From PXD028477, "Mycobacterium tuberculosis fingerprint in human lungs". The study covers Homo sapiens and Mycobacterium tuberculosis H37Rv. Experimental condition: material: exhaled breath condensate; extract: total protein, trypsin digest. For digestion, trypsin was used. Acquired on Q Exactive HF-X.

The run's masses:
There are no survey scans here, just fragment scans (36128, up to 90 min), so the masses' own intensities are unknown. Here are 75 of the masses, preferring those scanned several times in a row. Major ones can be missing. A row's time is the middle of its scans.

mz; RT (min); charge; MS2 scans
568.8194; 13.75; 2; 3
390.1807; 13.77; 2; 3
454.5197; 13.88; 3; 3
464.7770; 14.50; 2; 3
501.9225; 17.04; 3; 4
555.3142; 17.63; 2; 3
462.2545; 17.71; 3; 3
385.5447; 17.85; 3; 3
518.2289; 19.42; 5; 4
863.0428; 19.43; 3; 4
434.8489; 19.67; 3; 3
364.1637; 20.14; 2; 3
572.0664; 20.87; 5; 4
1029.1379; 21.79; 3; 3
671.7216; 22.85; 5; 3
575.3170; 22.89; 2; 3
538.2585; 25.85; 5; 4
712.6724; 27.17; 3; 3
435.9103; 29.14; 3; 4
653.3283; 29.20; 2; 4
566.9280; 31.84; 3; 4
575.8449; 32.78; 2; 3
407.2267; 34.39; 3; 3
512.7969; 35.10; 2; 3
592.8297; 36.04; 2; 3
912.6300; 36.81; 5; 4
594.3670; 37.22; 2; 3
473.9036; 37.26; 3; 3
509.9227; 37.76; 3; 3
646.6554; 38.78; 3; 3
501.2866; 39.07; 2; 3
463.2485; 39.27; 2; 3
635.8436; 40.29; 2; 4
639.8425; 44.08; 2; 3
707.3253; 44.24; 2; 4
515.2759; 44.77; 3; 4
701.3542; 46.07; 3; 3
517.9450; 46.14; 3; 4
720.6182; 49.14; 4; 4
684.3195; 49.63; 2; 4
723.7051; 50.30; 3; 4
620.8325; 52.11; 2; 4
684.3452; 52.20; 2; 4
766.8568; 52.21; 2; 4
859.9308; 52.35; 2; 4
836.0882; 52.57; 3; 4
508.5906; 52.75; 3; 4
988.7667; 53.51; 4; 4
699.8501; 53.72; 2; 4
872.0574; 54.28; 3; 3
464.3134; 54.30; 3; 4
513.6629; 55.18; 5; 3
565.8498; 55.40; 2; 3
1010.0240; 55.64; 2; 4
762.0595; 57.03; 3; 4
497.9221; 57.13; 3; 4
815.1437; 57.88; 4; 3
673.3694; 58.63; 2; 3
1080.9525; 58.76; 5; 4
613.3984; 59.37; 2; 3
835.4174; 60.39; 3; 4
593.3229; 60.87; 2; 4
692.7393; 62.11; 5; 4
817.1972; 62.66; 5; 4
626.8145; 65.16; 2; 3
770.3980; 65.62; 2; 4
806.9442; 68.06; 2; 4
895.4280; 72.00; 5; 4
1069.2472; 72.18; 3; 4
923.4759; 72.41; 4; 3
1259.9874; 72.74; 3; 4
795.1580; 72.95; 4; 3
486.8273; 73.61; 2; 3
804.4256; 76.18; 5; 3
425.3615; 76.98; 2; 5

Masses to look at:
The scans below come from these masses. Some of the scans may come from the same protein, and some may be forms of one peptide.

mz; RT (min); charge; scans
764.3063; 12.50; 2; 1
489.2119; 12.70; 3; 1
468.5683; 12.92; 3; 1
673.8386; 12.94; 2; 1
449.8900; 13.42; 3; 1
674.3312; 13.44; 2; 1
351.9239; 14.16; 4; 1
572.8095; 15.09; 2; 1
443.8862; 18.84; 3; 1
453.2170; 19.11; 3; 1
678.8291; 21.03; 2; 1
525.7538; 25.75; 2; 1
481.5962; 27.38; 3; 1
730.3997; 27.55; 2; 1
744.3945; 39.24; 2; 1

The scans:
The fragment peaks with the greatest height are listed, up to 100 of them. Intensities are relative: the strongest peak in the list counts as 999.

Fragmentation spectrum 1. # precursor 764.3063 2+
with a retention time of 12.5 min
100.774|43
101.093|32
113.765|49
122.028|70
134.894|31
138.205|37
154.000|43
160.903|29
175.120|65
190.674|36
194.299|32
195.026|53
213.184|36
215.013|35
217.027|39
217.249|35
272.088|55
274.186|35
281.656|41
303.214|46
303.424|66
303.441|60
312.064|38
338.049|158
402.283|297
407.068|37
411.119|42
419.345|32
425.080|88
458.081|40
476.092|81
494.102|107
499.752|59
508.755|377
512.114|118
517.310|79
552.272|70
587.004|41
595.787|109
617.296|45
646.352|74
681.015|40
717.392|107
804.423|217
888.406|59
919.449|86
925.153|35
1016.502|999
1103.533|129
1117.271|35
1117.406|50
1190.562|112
Suggested sequence: C[Cysteinyl]DSSPDSAEDVRK
Posterior probability: 85%
Matched peaks: 303.214 is y2, 402.283 is y3, 517.310 is y4, 646.352 is y5, 717.392 is y6, 804.423 is y7, 919.449 is y8, 1016.502 is y9, 508.755 is y9 2+, 1103.533 is y10, 552.272 is y10 2+, 1190.562 is y11, 595.787 is y11 2+, 338.049 is b2, 425.080 is b3, 512.114 is b4, 499.752 is y9-H2O 2+, 407.068 is b3-H2O, 494.102 is b4-H2O, 195.026 is a1

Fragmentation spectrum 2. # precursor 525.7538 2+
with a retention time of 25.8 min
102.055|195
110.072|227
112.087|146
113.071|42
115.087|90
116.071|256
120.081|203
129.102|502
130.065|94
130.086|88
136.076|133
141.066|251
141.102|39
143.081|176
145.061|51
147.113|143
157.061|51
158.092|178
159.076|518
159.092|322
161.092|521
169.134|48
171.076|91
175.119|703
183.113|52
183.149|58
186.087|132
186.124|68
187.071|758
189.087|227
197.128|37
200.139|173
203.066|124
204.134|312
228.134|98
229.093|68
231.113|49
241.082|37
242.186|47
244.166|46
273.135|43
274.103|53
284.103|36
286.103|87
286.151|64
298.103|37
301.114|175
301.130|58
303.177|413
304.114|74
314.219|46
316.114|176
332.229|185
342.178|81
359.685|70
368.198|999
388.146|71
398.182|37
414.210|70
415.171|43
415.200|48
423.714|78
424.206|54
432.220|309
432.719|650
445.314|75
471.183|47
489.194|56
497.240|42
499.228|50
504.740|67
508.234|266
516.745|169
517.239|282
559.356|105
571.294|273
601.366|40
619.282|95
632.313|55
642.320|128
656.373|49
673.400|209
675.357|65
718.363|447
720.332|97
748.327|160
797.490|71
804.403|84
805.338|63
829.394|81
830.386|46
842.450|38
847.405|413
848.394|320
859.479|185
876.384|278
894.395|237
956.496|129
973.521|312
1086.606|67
Suggested sequence: GEEFREGAR
Posterior probability: 99%
Matched peaks: 175.119 is y1, 303.177 is y3, 432.220 is y4, 368.198 is y6 2+, 432.719 is y7 2+, 497.240 is y8 2+, 187.071 is b2, 316.114 is b3, 619.282 is b5, 748.327 is b6, 876.384 is b8, 158.092 is y1-NH3, 286.151 is y3-NH3, 414.210 is y4-H2O, 571.294 is y5-NH3, 718.363 is y6-NH3, 359.685 is y6-NH3 2+, 847.405 is y7-NH3, 423.714 is y7-H2O 2+, 424.206 is y7-NH3 2+, 298.103 is b3-H2O, 159.076 is a2, 720.332 is a6, 848.394 is a8, 516.745 is p-H2O 2+, 517.239 is p-NH3 2+, 102.055 is imm(E), 112.087 is imm(R-NH3), 120.081 is imm(F)

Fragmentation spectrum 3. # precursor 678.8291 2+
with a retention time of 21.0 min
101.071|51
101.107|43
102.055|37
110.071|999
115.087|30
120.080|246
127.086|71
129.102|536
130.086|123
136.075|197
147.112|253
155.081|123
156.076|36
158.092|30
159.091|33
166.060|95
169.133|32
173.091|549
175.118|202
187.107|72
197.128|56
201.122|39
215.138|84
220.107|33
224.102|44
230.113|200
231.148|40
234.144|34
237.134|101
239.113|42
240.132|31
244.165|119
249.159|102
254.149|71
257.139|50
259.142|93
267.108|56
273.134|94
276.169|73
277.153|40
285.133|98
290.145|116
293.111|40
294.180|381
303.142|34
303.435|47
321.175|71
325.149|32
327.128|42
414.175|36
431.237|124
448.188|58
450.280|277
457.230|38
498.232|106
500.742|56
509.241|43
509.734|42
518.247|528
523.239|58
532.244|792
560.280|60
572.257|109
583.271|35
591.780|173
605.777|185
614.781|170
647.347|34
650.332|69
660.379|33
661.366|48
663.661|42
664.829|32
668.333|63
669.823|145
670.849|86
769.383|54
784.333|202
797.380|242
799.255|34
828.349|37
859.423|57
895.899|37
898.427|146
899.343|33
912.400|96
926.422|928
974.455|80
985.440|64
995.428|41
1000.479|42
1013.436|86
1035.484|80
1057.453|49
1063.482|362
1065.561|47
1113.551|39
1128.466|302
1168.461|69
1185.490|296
Suggested sequence: unassigned

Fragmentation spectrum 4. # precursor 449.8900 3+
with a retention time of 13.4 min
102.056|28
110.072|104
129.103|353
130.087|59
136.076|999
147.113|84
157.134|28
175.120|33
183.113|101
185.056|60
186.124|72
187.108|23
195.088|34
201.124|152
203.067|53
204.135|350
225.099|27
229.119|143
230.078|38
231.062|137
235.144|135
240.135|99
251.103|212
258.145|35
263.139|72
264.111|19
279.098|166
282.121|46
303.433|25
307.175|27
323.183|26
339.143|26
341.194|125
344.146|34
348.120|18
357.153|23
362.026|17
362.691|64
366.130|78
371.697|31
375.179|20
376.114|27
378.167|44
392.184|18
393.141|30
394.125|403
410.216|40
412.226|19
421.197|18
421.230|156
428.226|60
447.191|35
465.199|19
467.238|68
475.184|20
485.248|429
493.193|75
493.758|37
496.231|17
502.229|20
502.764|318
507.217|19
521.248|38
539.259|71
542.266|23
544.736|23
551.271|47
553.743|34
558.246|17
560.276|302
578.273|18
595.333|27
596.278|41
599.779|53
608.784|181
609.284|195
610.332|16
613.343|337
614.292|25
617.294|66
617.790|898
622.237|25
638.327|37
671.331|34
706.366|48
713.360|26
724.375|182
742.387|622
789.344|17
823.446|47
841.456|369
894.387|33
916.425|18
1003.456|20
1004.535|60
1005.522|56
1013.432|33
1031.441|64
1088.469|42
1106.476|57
Suggested sequence: IN[Deamidated]DYVEKGSHGK
Posterior probability: 99%
Matched peaks: 147.113 is y1, 204.135 is y2, 341.194 is y3, 428.226 is y4, 485.248 is y5, 613.343 is y6, 307.175 is y6 2+, 742.387 is y7, 371.697 is y7 2+, 841.456 is y8, 421.230 is y8 2+, 502.764 is y9 2+, 560.276 is y10 2+, 617.790 is y11 2+, 229.119 is b2, 344.146 is b3, 129.103 is y1-H2O, 130.087 is y1-NH3, 186.124 is y2-H2O, 187.108 is y2-NH3, 323.183 is y3-H2O, 410.216 is y4-H2O, 467.238 is y5-H2O, 595.333 is y6-H2O, 724.375 is y7-H2O, 362.691 is y7-H2O 2+, 823.446 is y8-H2O, 412.226 is y8-H2O 2+, 493.758 is y9-H2O 2+, 551.271 is y10-H2O 2+, 608.784 is y11-H2O 2+, 201.124 is a2, 195.088 is HG internal, 203.067 is N[Deamidated]D-CO internal, 225.099 is SH internal, 231.062 is N[Deamidated]D internal, 235.144 is YV-CO internal, 240.135 is EK-H2O internal, 251.103 is DY-CO internal, 258.145 is EK internal, 263.139 is YV internal, 264.111 is GSH-H2O internal, 279.098 is DY internal, 282.121 is GSH internal, 339.143 is GSHG internal, 378.167 is DYV internal, 392.184 is YVE internal, 394.125 is N[Deamidated]DY internal, 493.193 is N[Deamidated]DYV internal, 102.056 is imm(E), 110.072 is imm(H), 136.076 is imm(Y), 609.284 is y11-H2O 2+ M+1

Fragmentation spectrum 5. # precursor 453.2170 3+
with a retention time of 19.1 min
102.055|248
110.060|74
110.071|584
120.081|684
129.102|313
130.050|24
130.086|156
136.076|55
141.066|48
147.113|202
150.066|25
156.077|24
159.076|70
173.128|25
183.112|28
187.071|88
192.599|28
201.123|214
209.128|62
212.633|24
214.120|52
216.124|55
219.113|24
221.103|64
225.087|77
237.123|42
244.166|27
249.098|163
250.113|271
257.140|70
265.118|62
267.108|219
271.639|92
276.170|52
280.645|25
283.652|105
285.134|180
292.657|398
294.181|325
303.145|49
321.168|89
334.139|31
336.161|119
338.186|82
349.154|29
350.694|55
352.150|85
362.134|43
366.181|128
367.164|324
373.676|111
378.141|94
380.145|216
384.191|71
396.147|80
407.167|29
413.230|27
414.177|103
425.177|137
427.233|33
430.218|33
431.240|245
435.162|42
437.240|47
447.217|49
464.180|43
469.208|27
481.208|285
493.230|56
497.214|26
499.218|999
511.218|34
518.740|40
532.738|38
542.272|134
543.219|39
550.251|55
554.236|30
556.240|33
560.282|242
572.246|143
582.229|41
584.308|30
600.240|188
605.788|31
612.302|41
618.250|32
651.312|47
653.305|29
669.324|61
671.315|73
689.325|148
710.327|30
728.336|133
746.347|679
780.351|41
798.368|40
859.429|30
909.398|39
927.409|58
Suggested sequence: MHTLWQ[Deamidated]EHFK
Posterior probability: 98%
Protein: Coiled-coil domain-containing protein 178 (CCDC178, Q5BJE1)
Matched peaks: 147.113 is y1, 294.181 is y2, 431.240 is y3, 216.124 is y3 2+, 560.282 is y4, 280.645 is y4 2+, 689.325 is y5, 669.324 is b5, 798.368 is b6, 927.409 is b7, 532.738 is b8 2+, 129.102 is y1-H2O, 130.086 is y1-NH3, 276.170 is y2-H2O, 413.230 is y3-H2O, 542.272 is y4-H2O, 271.639 is y4-H2O 2+, 671.315 is y5-H2O, 336.161 is y5-H2O 2+, 352.150 is b3-H2O, 651.312 is b5-H2O, 780.351 is b6-H2O, 909.398 is b7-H2O, 447.217 is p-H2O 3+, 414.177 is EHF internal, 543.219 is Q[Deamidated]EHF internal, 582.229 is WQ[Deamidated]EH internal, 102.055 is imm(E), 110.071 is imm(H), 120.081 is imm(F)

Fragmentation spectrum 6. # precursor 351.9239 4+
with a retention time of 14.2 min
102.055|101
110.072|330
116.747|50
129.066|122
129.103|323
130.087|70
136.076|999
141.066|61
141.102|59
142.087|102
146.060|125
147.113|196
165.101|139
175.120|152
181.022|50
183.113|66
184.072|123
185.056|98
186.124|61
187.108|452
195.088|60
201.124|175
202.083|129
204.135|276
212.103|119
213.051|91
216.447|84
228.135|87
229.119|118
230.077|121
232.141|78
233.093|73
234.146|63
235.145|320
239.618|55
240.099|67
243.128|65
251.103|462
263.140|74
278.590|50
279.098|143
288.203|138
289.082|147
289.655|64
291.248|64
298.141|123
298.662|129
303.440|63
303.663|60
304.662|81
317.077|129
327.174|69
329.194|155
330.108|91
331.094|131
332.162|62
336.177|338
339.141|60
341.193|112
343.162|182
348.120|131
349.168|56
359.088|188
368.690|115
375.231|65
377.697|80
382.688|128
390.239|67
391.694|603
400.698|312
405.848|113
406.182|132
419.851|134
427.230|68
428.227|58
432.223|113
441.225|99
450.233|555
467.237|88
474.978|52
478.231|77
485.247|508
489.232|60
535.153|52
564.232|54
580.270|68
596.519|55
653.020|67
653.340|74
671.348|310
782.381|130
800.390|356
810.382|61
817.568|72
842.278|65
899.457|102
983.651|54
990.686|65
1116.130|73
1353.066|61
Relative to scan 4, this peptide measures about 57.02 Da heavier. Shared peaks include that scan's y1, y2, y3, y4 and y5.
Suggested sequence: INDYVEK[Carboxymethyl]GSHGK
Posterior probability: 75%
Matched peaks: 147.113 is y1, 204.135 is y2, 341.193 is y3, 428.227 is y4, 485.247 is y5, 243.128 is y5 2+, 671.348 is y6, 336.177 is y6 2+, 800.390 is y7, 400.698 is y7 2+, 899.457 is y8, 450.233 is y8 2+, 228.135 is b2, 343.162 is b3, 489.232 is b8 2+, 129.103 is y1-H2O, 130.087 is y1-NH3, 186.124 is y2-H2O, 187.108 is y2-NH3, 467.237 is y5-H2O, 653.340 is y6-H2O, 327.174 is y6-H2O 2+, 782.381 is y7-H2O, 391.694 is y7-H2O 2+, 441.225 is y8-H2O 2+, 580.270 is y10-H2O 2+, 195.088 is HG internal, 201.124 is VE-CO internal, 202.083 is ND-CO internal, 229.119 is VE internal, 230.077 is ND internal, 235.145 is YV-CO internal, 251.103 is DY-CO internal, 263.140 is YV internal, 279.098 is DY internal, 339.141 is GSHG internal, 102.055 is imm(E), 110.072 is imm(H), 136.076 is imm(Y)

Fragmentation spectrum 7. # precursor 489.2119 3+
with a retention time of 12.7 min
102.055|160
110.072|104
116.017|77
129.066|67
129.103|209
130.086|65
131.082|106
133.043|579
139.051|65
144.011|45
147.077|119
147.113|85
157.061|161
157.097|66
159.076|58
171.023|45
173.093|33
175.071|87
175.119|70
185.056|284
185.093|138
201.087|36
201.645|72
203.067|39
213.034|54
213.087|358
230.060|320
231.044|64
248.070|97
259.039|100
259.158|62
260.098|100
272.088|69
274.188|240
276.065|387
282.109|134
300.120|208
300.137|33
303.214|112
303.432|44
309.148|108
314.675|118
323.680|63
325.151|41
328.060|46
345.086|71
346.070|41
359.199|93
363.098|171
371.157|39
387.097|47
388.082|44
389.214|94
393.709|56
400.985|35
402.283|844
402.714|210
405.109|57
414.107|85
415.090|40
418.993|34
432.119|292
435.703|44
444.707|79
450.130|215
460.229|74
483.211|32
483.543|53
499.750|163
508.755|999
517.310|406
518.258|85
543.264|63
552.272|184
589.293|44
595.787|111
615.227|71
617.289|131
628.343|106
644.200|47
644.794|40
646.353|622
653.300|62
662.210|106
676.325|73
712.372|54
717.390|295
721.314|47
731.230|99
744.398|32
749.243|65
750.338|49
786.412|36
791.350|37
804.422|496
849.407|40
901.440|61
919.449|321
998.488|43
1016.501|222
Relative to scan 1, this peptide measures about 61.98 Da lighter. Recurring here: that scan's y5, y6, y7, y8, y9, y9 2+, y10 2+ and y11 2+. Moved by the same mass: scan 1's b2 to 276.065, b3 to 363.098, b4 to 450.130.
Suggested sequence: C[Carbamidomethyl]DSSPDSAEDVRK
Posterior probability: 99%
Matched peaks: 147.113 is y1, 303.214 is y2, 402.283 is y3, 201.645 is y3 2+, 517.310 is y4, 259.158 is y4 2+, 646.353 is y5, 323.680 is y5 2+, 717.390 is y6, 359.199 is y6 2+, 804.422 is y7, 402.714 is y7 2+, 919.449 is y8, 460.229 is y8 2+, 1016.501 is y9, 508.755 is y9 2+, 552.272 is y10 2+, 595.787 is y11 2+, 653.300 is y12 2+, 276.065 is b2, 363.098 is b3, 450.130 is b4, 662.210 is b6, 749.243 is b7, 129.103 is y1-H2O, 130.086 is y1-NH3, 628.343 is y5-H2O, 314.675 is y5-H2O 2+, 786.412 is y7-H2O, 393.709 is y7-H2O 2+, 901.440 is y8-H2O, 998.488 is y9-H2O, 499.750 is y9-H2O 2+, 543.264 is y10-H2O 2+, 345.086 is b3-H2O, 432.119 is b4-H2O, 644.200 is b6-H2O, 731.230 is b7-H2O, 133.043 is a1, 248.070 is a2, 483.211 is p-H2O 3+, 131.082 is SA-CO internal, 147.077 is SS-CO internal, 157.061 is SS-H2O internal, 157.097 is SP-CO internal, 159.076 is SA internal, 173.093 is AE-CO internal, 175.071 is SS internal, 185.056 is DS-H2O internal, 185.093 is SP internal, 201.087 is AE internal, 203.067 is DS internal, 213.087 is PD internal, 282.109 is SPD-H2O internal, 300.120 is SPD internal, 371.157 is PDSA internal, 615.227 is PDSAED internal, 102.055 is imm(E), 483.543 is p-H2O 3+ M+1

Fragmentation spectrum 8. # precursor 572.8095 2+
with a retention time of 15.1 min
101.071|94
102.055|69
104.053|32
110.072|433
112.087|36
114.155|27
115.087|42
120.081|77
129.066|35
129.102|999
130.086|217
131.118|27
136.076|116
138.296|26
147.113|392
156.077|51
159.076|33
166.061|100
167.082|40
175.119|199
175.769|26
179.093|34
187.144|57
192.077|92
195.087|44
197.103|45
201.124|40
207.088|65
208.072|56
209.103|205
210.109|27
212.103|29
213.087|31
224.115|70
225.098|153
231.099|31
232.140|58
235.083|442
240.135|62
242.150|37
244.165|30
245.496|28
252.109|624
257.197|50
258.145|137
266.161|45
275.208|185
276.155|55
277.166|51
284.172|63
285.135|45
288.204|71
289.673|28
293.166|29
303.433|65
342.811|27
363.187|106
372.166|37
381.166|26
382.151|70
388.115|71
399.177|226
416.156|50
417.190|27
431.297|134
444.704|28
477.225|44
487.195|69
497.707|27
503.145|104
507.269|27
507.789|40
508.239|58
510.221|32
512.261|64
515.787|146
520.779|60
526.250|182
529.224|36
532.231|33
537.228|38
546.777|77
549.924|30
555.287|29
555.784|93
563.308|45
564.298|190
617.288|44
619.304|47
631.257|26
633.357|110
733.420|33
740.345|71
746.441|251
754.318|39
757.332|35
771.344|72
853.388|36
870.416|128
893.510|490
Suggested sequence: NHFISDGVKK
Posterior probability: 99%
Matched peaks: 147.113 is y1, 275.208 is y2, 431.297 is y4, 633.357 is y6, 746.441 is y7, 893.510 is y8, 515.787 is y9 2+, 252.109 is b2, 399.177 is b3, 512.261 is b4, 771.344 is b7, 870.416 is b8, 129.102 is y1-H2O, 130.086 is y1-NH3, 257.197 is y2-H2O, 235.083 is b2-NH3, 381.166 is b3-H2O, 382.151 is b3-NH3, 754.318 is b7-NH3, 853.388 is b8-NH3, 224.115 is a2, 564.298 is p-NH3 2+, 201.124 is IS internal, 285.135 is HF internal, 110.072 is imm(H), 120.081 is imm(F)

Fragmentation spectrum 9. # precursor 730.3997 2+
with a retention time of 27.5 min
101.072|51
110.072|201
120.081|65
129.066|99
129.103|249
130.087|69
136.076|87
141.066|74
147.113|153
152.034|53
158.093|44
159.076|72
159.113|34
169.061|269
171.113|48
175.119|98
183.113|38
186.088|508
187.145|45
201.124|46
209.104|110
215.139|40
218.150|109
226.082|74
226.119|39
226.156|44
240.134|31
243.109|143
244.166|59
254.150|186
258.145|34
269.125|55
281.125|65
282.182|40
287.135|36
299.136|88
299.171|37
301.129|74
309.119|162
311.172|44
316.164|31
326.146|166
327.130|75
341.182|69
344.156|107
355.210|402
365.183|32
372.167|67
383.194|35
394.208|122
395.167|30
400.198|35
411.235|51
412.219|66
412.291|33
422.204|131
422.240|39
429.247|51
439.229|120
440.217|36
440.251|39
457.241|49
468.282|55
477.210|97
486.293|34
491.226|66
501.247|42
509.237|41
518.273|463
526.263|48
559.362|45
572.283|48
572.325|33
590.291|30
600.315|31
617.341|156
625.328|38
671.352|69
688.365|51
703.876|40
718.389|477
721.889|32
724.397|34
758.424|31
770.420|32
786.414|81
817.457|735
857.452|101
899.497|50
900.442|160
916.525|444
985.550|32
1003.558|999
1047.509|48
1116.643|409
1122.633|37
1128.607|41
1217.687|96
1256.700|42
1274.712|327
Suggested sequence: GQGTLSVVTVYHAK
Posterior probability: 99%
Matched peaks: 147.113 is y1, 218.150 is y2, 355.210 is y3, 518.273 is y4, 617.341 is y5, 718.389 is y6, 817.457 is y7, 916.525 is y8, 1003.558 is y9, 1116.643 is y10, 1217.687 is y11, 1274.712 is y12, 186.088 is b2, 243.109 is b3, 344.156 is b4, 457.241 is b5, 129.103 is y1-H2O, 130.087 is y1-NH3, 201.124 is y2-NH3, 501.247 is y4-NH3, 600.315 is y5-NH3, 899.497 is y8-NH3, 985.550 is y9-H2O, 1256.700 is y12-H2O, 169.061 is b2-NH3, 226.082 is b3-NH3, 326.146 is b4-H2O, 327.130 is b4-NH3, 439.229 is b5-H2O, 440.217 is b5-NH3, 526.263 is b6-H2O, 625.328 is b7-H2O, 724.397 is b8-H2O, 158.093 is a2, 316.164 is a4, 429.247 is a5, 721.889 is p-NH3 2+, 141.066 is GT-H2O internal, 159.076 is GT internal, 187.145 is TL-CO internal, 209.104 is HA internal, 215.139 is TL internal, 269.125 is QGT-H2O internal, 287.135 is QGT internal, 301.129 is YH internal, 372.167 is YHA internal, 400.198 is VYH internal, 101.072 is imm(Q), 110.072 is imm(H), 136.076 is imm(Y)
Likely also present: KAVLFPDGQAVGEK/2 at m/z 729.90, with 412.291 is b4, 559.362 is b5, 688.365 is y7, 900.442 is y9, 1047.509 is y10

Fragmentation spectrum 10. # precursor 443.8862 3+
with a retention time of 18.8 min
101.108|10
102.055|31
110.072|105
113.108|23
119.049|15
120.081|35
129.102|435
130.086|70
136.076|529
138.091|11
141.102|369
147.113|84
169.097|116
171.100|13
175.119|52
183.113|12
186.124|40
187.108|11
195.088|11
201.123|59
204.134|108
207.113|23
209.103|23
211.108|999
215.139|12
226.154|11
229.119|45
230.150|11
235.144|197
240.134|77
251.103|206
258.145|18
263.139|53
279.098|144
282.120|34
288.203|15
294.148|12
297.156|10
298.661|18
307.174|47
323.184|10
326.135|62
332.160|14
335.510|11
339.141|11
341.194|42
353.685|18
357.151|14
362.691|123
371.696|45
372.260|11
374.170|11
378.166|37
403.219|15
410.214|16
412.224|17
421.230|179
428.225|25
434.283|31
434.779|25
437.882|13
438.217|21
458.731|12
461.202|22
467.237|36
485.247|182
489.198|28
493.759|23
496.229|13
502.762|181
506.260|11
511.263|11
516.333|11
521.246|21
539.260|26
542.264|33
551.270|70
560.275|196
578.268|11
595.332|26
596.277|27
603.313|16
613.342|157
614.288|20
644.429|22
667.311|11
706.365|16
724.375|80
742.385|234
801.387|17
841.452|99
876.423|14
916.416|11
Relative to scan 4, the neutral mass is about 18.01 Da lighter. Shared peaks include scan 4's y6, y6 2+, y7, y7 2+, y8, y8 2+, y9 2+ and y10 2+. Moved by the same mass: scan 4's b2 to 211.108, b3 to 326.135.
Suggested sequence: IN[Ammonia-loss]DYVEKGSHGK
Posterior probability: 75%
Matched peaks: 147.113 is y1, 204.134 is y2, 341.194 is y3, 171.100 is y3 2+, 428.225 is y4, 485.247 is y5, 613.342 is y6, 307.174 is y6 2+, 742.385 is y7, 371.696 is y7 2+, 841.452 is y8, 421.230 is y8 2+, 502.762 is y9 2+, 335.510 is y9 3+, 560.275 is y10 2+, 211.108 is b2, 326.135 is b3, 489.198 is b4, 129.102 is y1-H2O, 130.086 is y1-NH3, 186.124 is y2-H2O, 187.108 is y2-NH3, 323.184 is y3-H2O, 410.214 is y4-H2O, 467.237 is y5-H2O, 595.332 is y6-H2O, 298.661 is y6-NH3 2+, 724.375 is y7-H2O, 362.691 is y7-H2O 2+, 412.224 is y8-H2O 2+, 493.759 is y9-H2O 2+, 551.270 is y10-H2O 2+, 183.113 is a2, 461.202 is a4, 437.882 is p-H2O 3+, 195.088 is HG internal, 201.123 is VE-CO internal, 229.119 is VE internal, 230.150 is EK-CO internal, 235.144 is YV-CO internal, 240.134 is EK-H2O internal, 251.103 is DY-CO internal, 258.145 is EK internal, 263.139 is YV internal, 279.098 is DY internal, 282.120 is GSH internal, 339.141 is GSHG internal, 378.166 is DYV internal, 101.108 is imm(K), 102.055 is imm(E), 110.072 is imm(H), 136.076 is imm(Y), 438.217 is p-H2O 3+ M+1

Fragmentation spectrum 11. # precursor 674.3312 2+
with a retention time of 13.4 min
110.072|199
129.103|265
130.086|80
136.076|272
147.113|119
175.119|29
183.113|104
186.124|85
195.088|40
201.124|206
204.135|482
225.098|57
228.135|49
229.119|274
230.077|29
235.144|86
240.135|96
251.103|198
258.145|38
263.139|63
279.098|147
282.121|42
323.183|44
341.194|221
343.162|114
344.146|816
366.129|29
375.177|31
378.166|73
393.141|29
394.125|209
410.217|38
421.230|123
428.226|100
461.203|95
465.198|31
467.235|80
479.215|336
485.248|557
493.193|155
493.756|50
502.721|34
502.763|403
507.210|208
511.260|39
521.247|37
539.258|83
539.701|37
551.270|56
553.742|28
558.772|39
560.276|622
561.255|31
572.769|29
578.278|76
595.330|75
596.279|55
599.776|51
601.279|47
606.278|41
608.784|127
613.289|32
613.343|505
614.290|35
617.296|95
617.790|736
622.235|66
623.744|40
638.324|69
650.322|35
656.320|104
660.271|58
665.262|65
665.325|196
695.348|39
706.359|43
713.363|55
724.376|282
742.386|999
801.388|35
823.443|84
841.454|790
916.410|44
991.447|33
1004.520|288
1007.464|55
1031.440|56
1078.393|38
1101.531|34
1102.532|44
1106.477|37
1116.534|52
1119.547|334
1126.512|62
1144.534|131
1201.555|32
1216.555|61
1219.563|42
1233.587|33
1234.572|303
The same neutral mass as scan 4, at another charge and at about the same time. The peaks in common include scan 4's y5, y6, y7, y8, y8 2+, y9 2+, y10 2+ and y11 2+.
Suggested sequence: IN[Deamidated]DYVEKGSHGK
Posterior probability: 99%
Matched peaks: 147.113 is y1, 204.135 is y2, 341.194 is y3, 428.226 is y4, 485.248 is y5, 613.343 is y6, 742.386 is y7, 841.454 is y8, 421.230 is y8 2+, 1004.520 is y9, 502.763 is y9 2+, 1119.547 is y10, 560.276 is y10 2+, 1234.572 is y11, 617.790 is y11 2+, 229.119 is b2, 344.146 is b3, 507.210 is b4, 606.278 is b5, 1007.464 is b9, 1144.534 is b10, 572.769 is b10 2+, 1201.555 is b11, 601.279 is b11 2+, 129.103 is y1-H2O, 130.086 is y1-NH3, 186.124 is y2-H2O, 323.183 is y3-H2O, 410.217 is y4-H2O, 467.235 is y5-H2O, 595.330 is y6-H2O, 724.376 is y7-H2O, 823.443 is y8-H2O, 493.756 is y9-H2O 2+, 1101.531 is y10-H2O, 551.270 is y10-H2O 2+, 1216.555 is y11-H2O, 608.784 is y11-H2O 2+, 1126.512 is b10-H2O, 201.124 is a2, 479.215 is a4, 1116.534 is a10, 665.325 is p-H2O 2+, 195.088 is HG internal, 225.098 is SH internal, 235.144 is YV-CO internal, 240.135 is EK-H2O internal, 251.103 is DY-CO internal, 258.145 is EK internal, 263.139 is YV internal, 279.098 is DY internal, 282.121 is GSH internal, 378.166 is DYV internal, 394.125 is N[Deamidated]DY internal, 493.193 is N[Deamidated]DYV internal, 110.072 is imm(H), 136.076 is imm(Y), 1102.532 is y10-H2O M+1

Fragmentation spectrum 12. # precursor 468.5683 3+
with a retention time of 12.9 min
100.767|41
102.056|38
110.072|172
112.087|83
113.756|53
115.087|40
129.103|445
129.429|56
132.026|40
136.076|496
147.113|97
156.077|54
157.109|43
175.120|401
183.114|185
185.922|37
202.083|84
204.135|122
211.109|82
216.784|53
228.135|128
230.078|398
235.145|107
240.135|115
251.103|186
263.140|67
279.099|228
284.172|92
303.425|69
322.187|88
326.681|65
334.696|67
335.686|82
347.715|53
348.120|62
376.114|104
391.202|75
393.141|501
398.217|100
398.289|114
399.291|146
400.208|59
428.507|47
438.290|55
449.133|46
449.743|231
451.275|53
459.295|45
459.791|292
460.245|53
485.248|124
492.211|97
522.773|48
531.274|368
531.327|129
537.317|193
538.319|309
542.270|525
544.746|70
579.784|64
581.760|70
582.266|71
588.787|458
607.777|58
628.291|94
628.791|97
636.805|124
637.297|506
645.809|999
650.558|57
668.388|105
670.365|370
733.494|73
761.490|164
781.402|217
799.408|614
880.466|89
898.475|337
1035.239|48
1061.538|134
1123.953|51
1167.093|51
Against scan 4, the neutral mass is about 56.03 Da heavier. Recurring here: that scan's y1 and y2. Shifted by that mass, divided by the ion's charge: scan 4's y11 2+ to 645.809.
Suggested sequence: INDYVEKGSH[Carbamidomethyl]GK
Posterior probability: 90%
Matched peaks: 147.113 is y1, 204.135 is y2, 398.217 is y3, 485.248 is y4, 542.270 is y5, 670.365 is y6, 335.686 is y6 2+, 799.408 is y7, 400.208 is y7 2+, 898.475 is y8, 449.743 is y8 2+, 1061.538 is y9, 531.274 is y9 2+, 588.787 is y10 2+, 645.809 is y11 2+, 228.135 is b2, 129.103 is y1-H2O, 326.681 is y6-H2O 2+, 781.402 is y7-H2O, 391.202 is y7-H2O 2+, 880.466 is y8-H2O, 579.784 is y10-H2O 2+, 636.805 is y11-H2O 2+, 637.297 is y11-NH3 2+, 211.109 is b2-NH3, 202.083 is ND-CO internal, 230.078 is ND internal, 235.145 is YV-CO internal, 251.103 is DY-CO internal, 263.140 is YV internal, 279.099 is DY internal, 393.141 is NDY internal, 492.211 is NDYV internal, 102.056 is imm(E), 110.072 is imm(H), 136.076 is imm(Y)

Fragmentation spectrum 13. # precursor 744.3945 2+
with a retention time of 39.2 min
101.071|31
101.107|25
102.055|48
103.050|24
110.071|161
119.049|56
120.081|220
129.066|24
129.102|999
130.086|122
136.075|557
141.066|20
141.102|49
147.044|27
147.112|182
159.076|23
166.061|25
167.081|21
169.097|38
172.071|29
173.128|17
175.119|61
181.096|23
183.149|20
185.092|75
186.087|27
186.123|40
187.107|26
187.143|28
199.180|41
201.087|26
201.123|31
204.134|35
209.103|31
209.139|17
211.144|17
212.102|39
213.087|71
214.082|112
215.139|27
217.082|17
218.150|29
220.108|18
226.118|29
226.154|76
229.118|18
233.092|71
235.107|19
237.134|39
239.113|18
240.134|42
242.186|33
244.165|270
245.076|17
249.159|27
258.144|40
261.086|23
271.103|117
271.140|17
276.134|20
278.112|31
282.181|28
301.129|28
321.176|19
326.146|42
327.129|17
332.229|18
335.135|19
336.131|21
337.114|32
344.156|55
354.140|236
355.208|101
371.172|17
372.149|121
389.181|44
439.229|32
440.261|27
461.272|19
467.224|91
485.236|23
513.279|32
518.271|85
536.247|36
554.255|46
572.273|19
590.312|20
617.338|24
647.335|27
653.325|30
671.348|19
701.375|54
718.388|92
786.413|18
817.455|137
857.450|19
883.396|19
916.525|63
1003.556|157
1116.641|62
Relative to scan 9, this peptide measures about 27.99 Da heavier. The peaks in common include that scan's y3, y4, y5, y6, y7, y8, y9 and y10. Moved by the same mass: that scan's b2 to 214.082, b3 to 271.103, b4 to 372.149, b5 to 485.236.
Suggested sequence: [Formyl]-GQGTLSVVTVYHAK
Posterior probability: 90%
Matched peaks: 147.112 is y1, 218.150 is y2, 355.208 is y3, 518.271 is y4, 617.338 is y5, 718.388 is y6, 817.455 is y7, 916.525 is y8, 1003.556 is y9, 1116.641 is y10, 214.082 is b2, 271.103 is b3, 372.149 is b4, 485.236 is b5, 129.102 is y1-H2O, 130.086 is y1-NH3, 201.123 is y2-NH3, 354.140 is b4-H2O, 467.224 is b5-H2O, 554.255 is b6-H2O, 653.325 is b7-H2O, 186.087 is a2, 344.156 is a4, 141.066 is GT-H2O internal, 159.076 is GT internal, 169.097 is SV-H2O internal, 187.107 is SV internal, 187.143 is TL-CO internal, 209.103 is HA internal, 215.139 is TL internal, 301.129 is YH internal, 101.071 is imm(Q), 101.107 is imm(K), 110.071 is imm(H), 136.075 is imm(Y)

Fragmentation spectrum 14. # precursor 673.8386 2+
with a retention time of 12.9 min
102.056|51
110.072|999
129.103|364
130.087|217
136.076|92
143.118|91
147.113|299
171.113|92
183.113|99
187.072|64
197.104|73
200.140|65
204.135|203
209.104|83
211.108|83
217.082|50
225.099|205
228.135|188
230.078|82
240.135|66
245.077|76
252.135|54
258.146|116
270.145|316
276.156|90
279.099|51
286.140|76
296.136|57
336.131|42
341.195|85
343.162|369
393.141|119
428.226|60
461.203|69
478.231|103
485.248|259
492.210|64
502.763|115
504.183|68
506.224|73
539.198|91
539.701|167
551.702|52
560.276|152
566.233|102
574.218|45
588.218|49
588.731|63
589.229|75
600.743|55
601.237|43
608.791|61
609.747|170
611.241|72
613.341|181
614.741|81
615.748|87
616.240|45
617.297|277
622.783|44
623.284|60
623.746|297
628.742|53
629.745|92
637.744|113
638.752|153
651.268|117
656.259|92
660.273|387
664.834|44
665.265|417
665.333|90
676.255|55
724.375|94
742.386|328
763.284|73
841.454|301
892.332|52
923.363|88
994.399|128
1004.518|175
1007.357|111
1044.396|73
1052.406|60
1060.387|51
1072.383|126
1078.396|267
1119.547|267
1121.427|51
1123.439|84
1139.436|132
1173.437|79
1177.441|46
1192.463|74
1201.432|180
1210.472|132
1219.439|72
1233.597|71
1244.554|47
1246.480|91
Relative to scan 12, this peptide measures about 57.02 Da lighter. Recurring here: scan 12's b2, y1 and y2. Shifted by that mass: scan 12's y3 to 341.195, y4 to 428.226, y5 to 485.248, y6 to 613.341, y7 to 742.386.
Suggested sequence: INDYVEKGSHGK
Posterior probability: 99%
Matched peaks: 147.113 is y1, 204.135 is y2, 341.195 is y3, 428.226 is y4, 485.248 is y5, 613.341 is y6, 742.386 is y7, 841.454 is y8, 1004.518 is y9, 502.763 is y9 2+, 1119.547 is y10, 560.276 is y10 2+, 1233.597 is y11, 617.297 is y11 2+, 228.135 is b2, 343.162 is b3, 506.224 is b4, 129.103 is y1-H2O, 130.087 is y1-NH3, 724.375 is y7-H2O, 608.791 is y11-NH3 2+, 211.108 is b2-NH3, 200.140 is a2, 478.231 is a4, 664.834 is p-H2O 2+, 665.333 is p-NH3 2+, 197.104 is SH-CO internal, 225.099 is SH internal, 230.078 is ND internal, 240.135 is EK-H2O internal, 258.146 is EK internal, 279.099 is DY internal, 393.141 is NDY internal, 492.210 is NDYV internal, 102.056 is imm(E), 110.072 is imm(H), 136.076 is imm(Y)

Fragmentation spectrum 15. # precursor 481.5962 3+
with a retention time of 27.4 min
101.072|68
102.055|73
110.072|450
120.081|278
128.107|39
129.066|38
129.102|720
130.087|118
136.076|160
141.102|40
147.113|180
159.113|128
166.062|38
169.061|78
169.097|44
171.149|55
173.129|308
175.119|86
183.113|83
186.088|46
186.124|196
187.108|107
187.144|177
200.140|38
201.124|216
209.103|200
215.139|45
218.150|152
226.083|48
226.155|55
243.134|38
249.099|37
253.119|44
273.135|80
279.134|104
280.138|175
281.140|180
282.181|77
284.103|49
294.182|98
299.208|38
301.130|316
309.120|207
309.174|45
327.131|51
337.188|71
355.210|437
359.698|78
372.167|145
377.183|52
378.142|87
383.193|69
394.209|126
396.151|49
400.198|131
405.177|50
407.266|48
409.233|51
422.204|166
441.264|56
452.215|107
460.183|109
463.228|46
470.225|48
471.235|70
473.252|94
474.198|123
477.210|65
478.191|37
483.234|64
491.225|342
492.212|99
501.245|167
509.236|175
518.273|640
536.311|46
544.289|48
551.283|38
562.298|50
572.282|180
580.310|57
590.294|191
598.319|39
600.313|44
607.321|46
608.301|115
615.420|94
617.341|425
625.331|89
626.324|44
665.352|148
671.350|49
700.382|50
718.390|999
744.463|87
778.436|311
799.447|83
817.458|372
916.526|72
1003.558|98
Suggested sequence: GQ[Ammonia-loss]GTLSVVTVYHAK
Posterior probability: 30%
Matched peaks: 147.113 is y1, 218.150 is y2, 355.210 is y3, 518.273 is y4, 617.341 is y5, 309.174 is y5 2+, 718.390 is y6, 359.698 is y6 2+, 817.458 is y7, 409.233 is y7 2+, 916.526 is y8, 1003.558 is y9, 169.061 is b2, 226.083 is b3, 327.131 is b4, 129.102 is y1-H2O, 130.087 is y1-NH3, 200.140 is y2-H2O, 201.124 is y2-NH3, 501.245 is y4-NH3, 600.313 is y5-NH3, 700.382 is y6-H2O, 799.447 is y7-H2O, 309.120 is b4-H2O, 422.204 is b5-H2O, 509.236 is b6-H2O, 608.301 is b7-H2O, 159.113 is SV-CO internal, 169.097 is SV-H2O internal, 187.108 is SV internal, 187.144 is TL-CO internal, 209.103 is HA internal, 215.139 is TL internal, 273.135 is YH-CO internal, 301.130 is YH internal, 372.167 is YHA internal, 383.193 is Q[Ammonia-loss]GTL internal, 400.198 is VYH internal, 471.235 is VYHA internal, 110.072 is imm(H), 136.076 is imm(Y)

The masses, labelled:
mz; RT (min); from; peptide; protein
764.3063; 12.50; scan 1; C[Cysteinyl]DSSPDSAEDVRK; -
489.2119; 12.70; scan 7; C[Carbamidomethyl]DSSPDSAEDVRK; -
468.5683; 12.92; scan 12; INDYVEKGSH[Carbamidomethyl]GK; -
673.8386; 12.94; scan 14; INDYVEKGSHGK; -
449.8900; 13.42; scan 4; IN[Deamidated]DYVEKGSHGK; -
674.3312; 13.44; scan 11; IN[Deamidated]DYVEKGSHGK; -
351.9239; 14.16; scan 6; INDYVEK[Carboxymethyl]GSHGK (uncertain); -
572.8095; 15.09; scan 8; NHFISDGVKK; -
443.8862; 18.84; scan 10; IN[Ammonia-loss]DYVEKGSHGK (uncertain); -
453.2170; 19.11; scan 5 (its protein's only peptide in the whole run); MHTLWQ[Deamidated]EHFK; CCDC178 (rests on one peptide)
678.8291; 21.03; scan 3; unknown; -
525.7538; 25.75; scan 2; GEEFREGAR; -
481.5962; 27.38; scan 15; GQ[Ammonia-loss]GTLSVVTVYHAK (only a guess); -
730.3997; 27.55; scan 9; GQGTLSVVTVYHAK; -
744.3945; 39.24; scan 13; [Formyl]-GQGTLSVVTVYHAK; -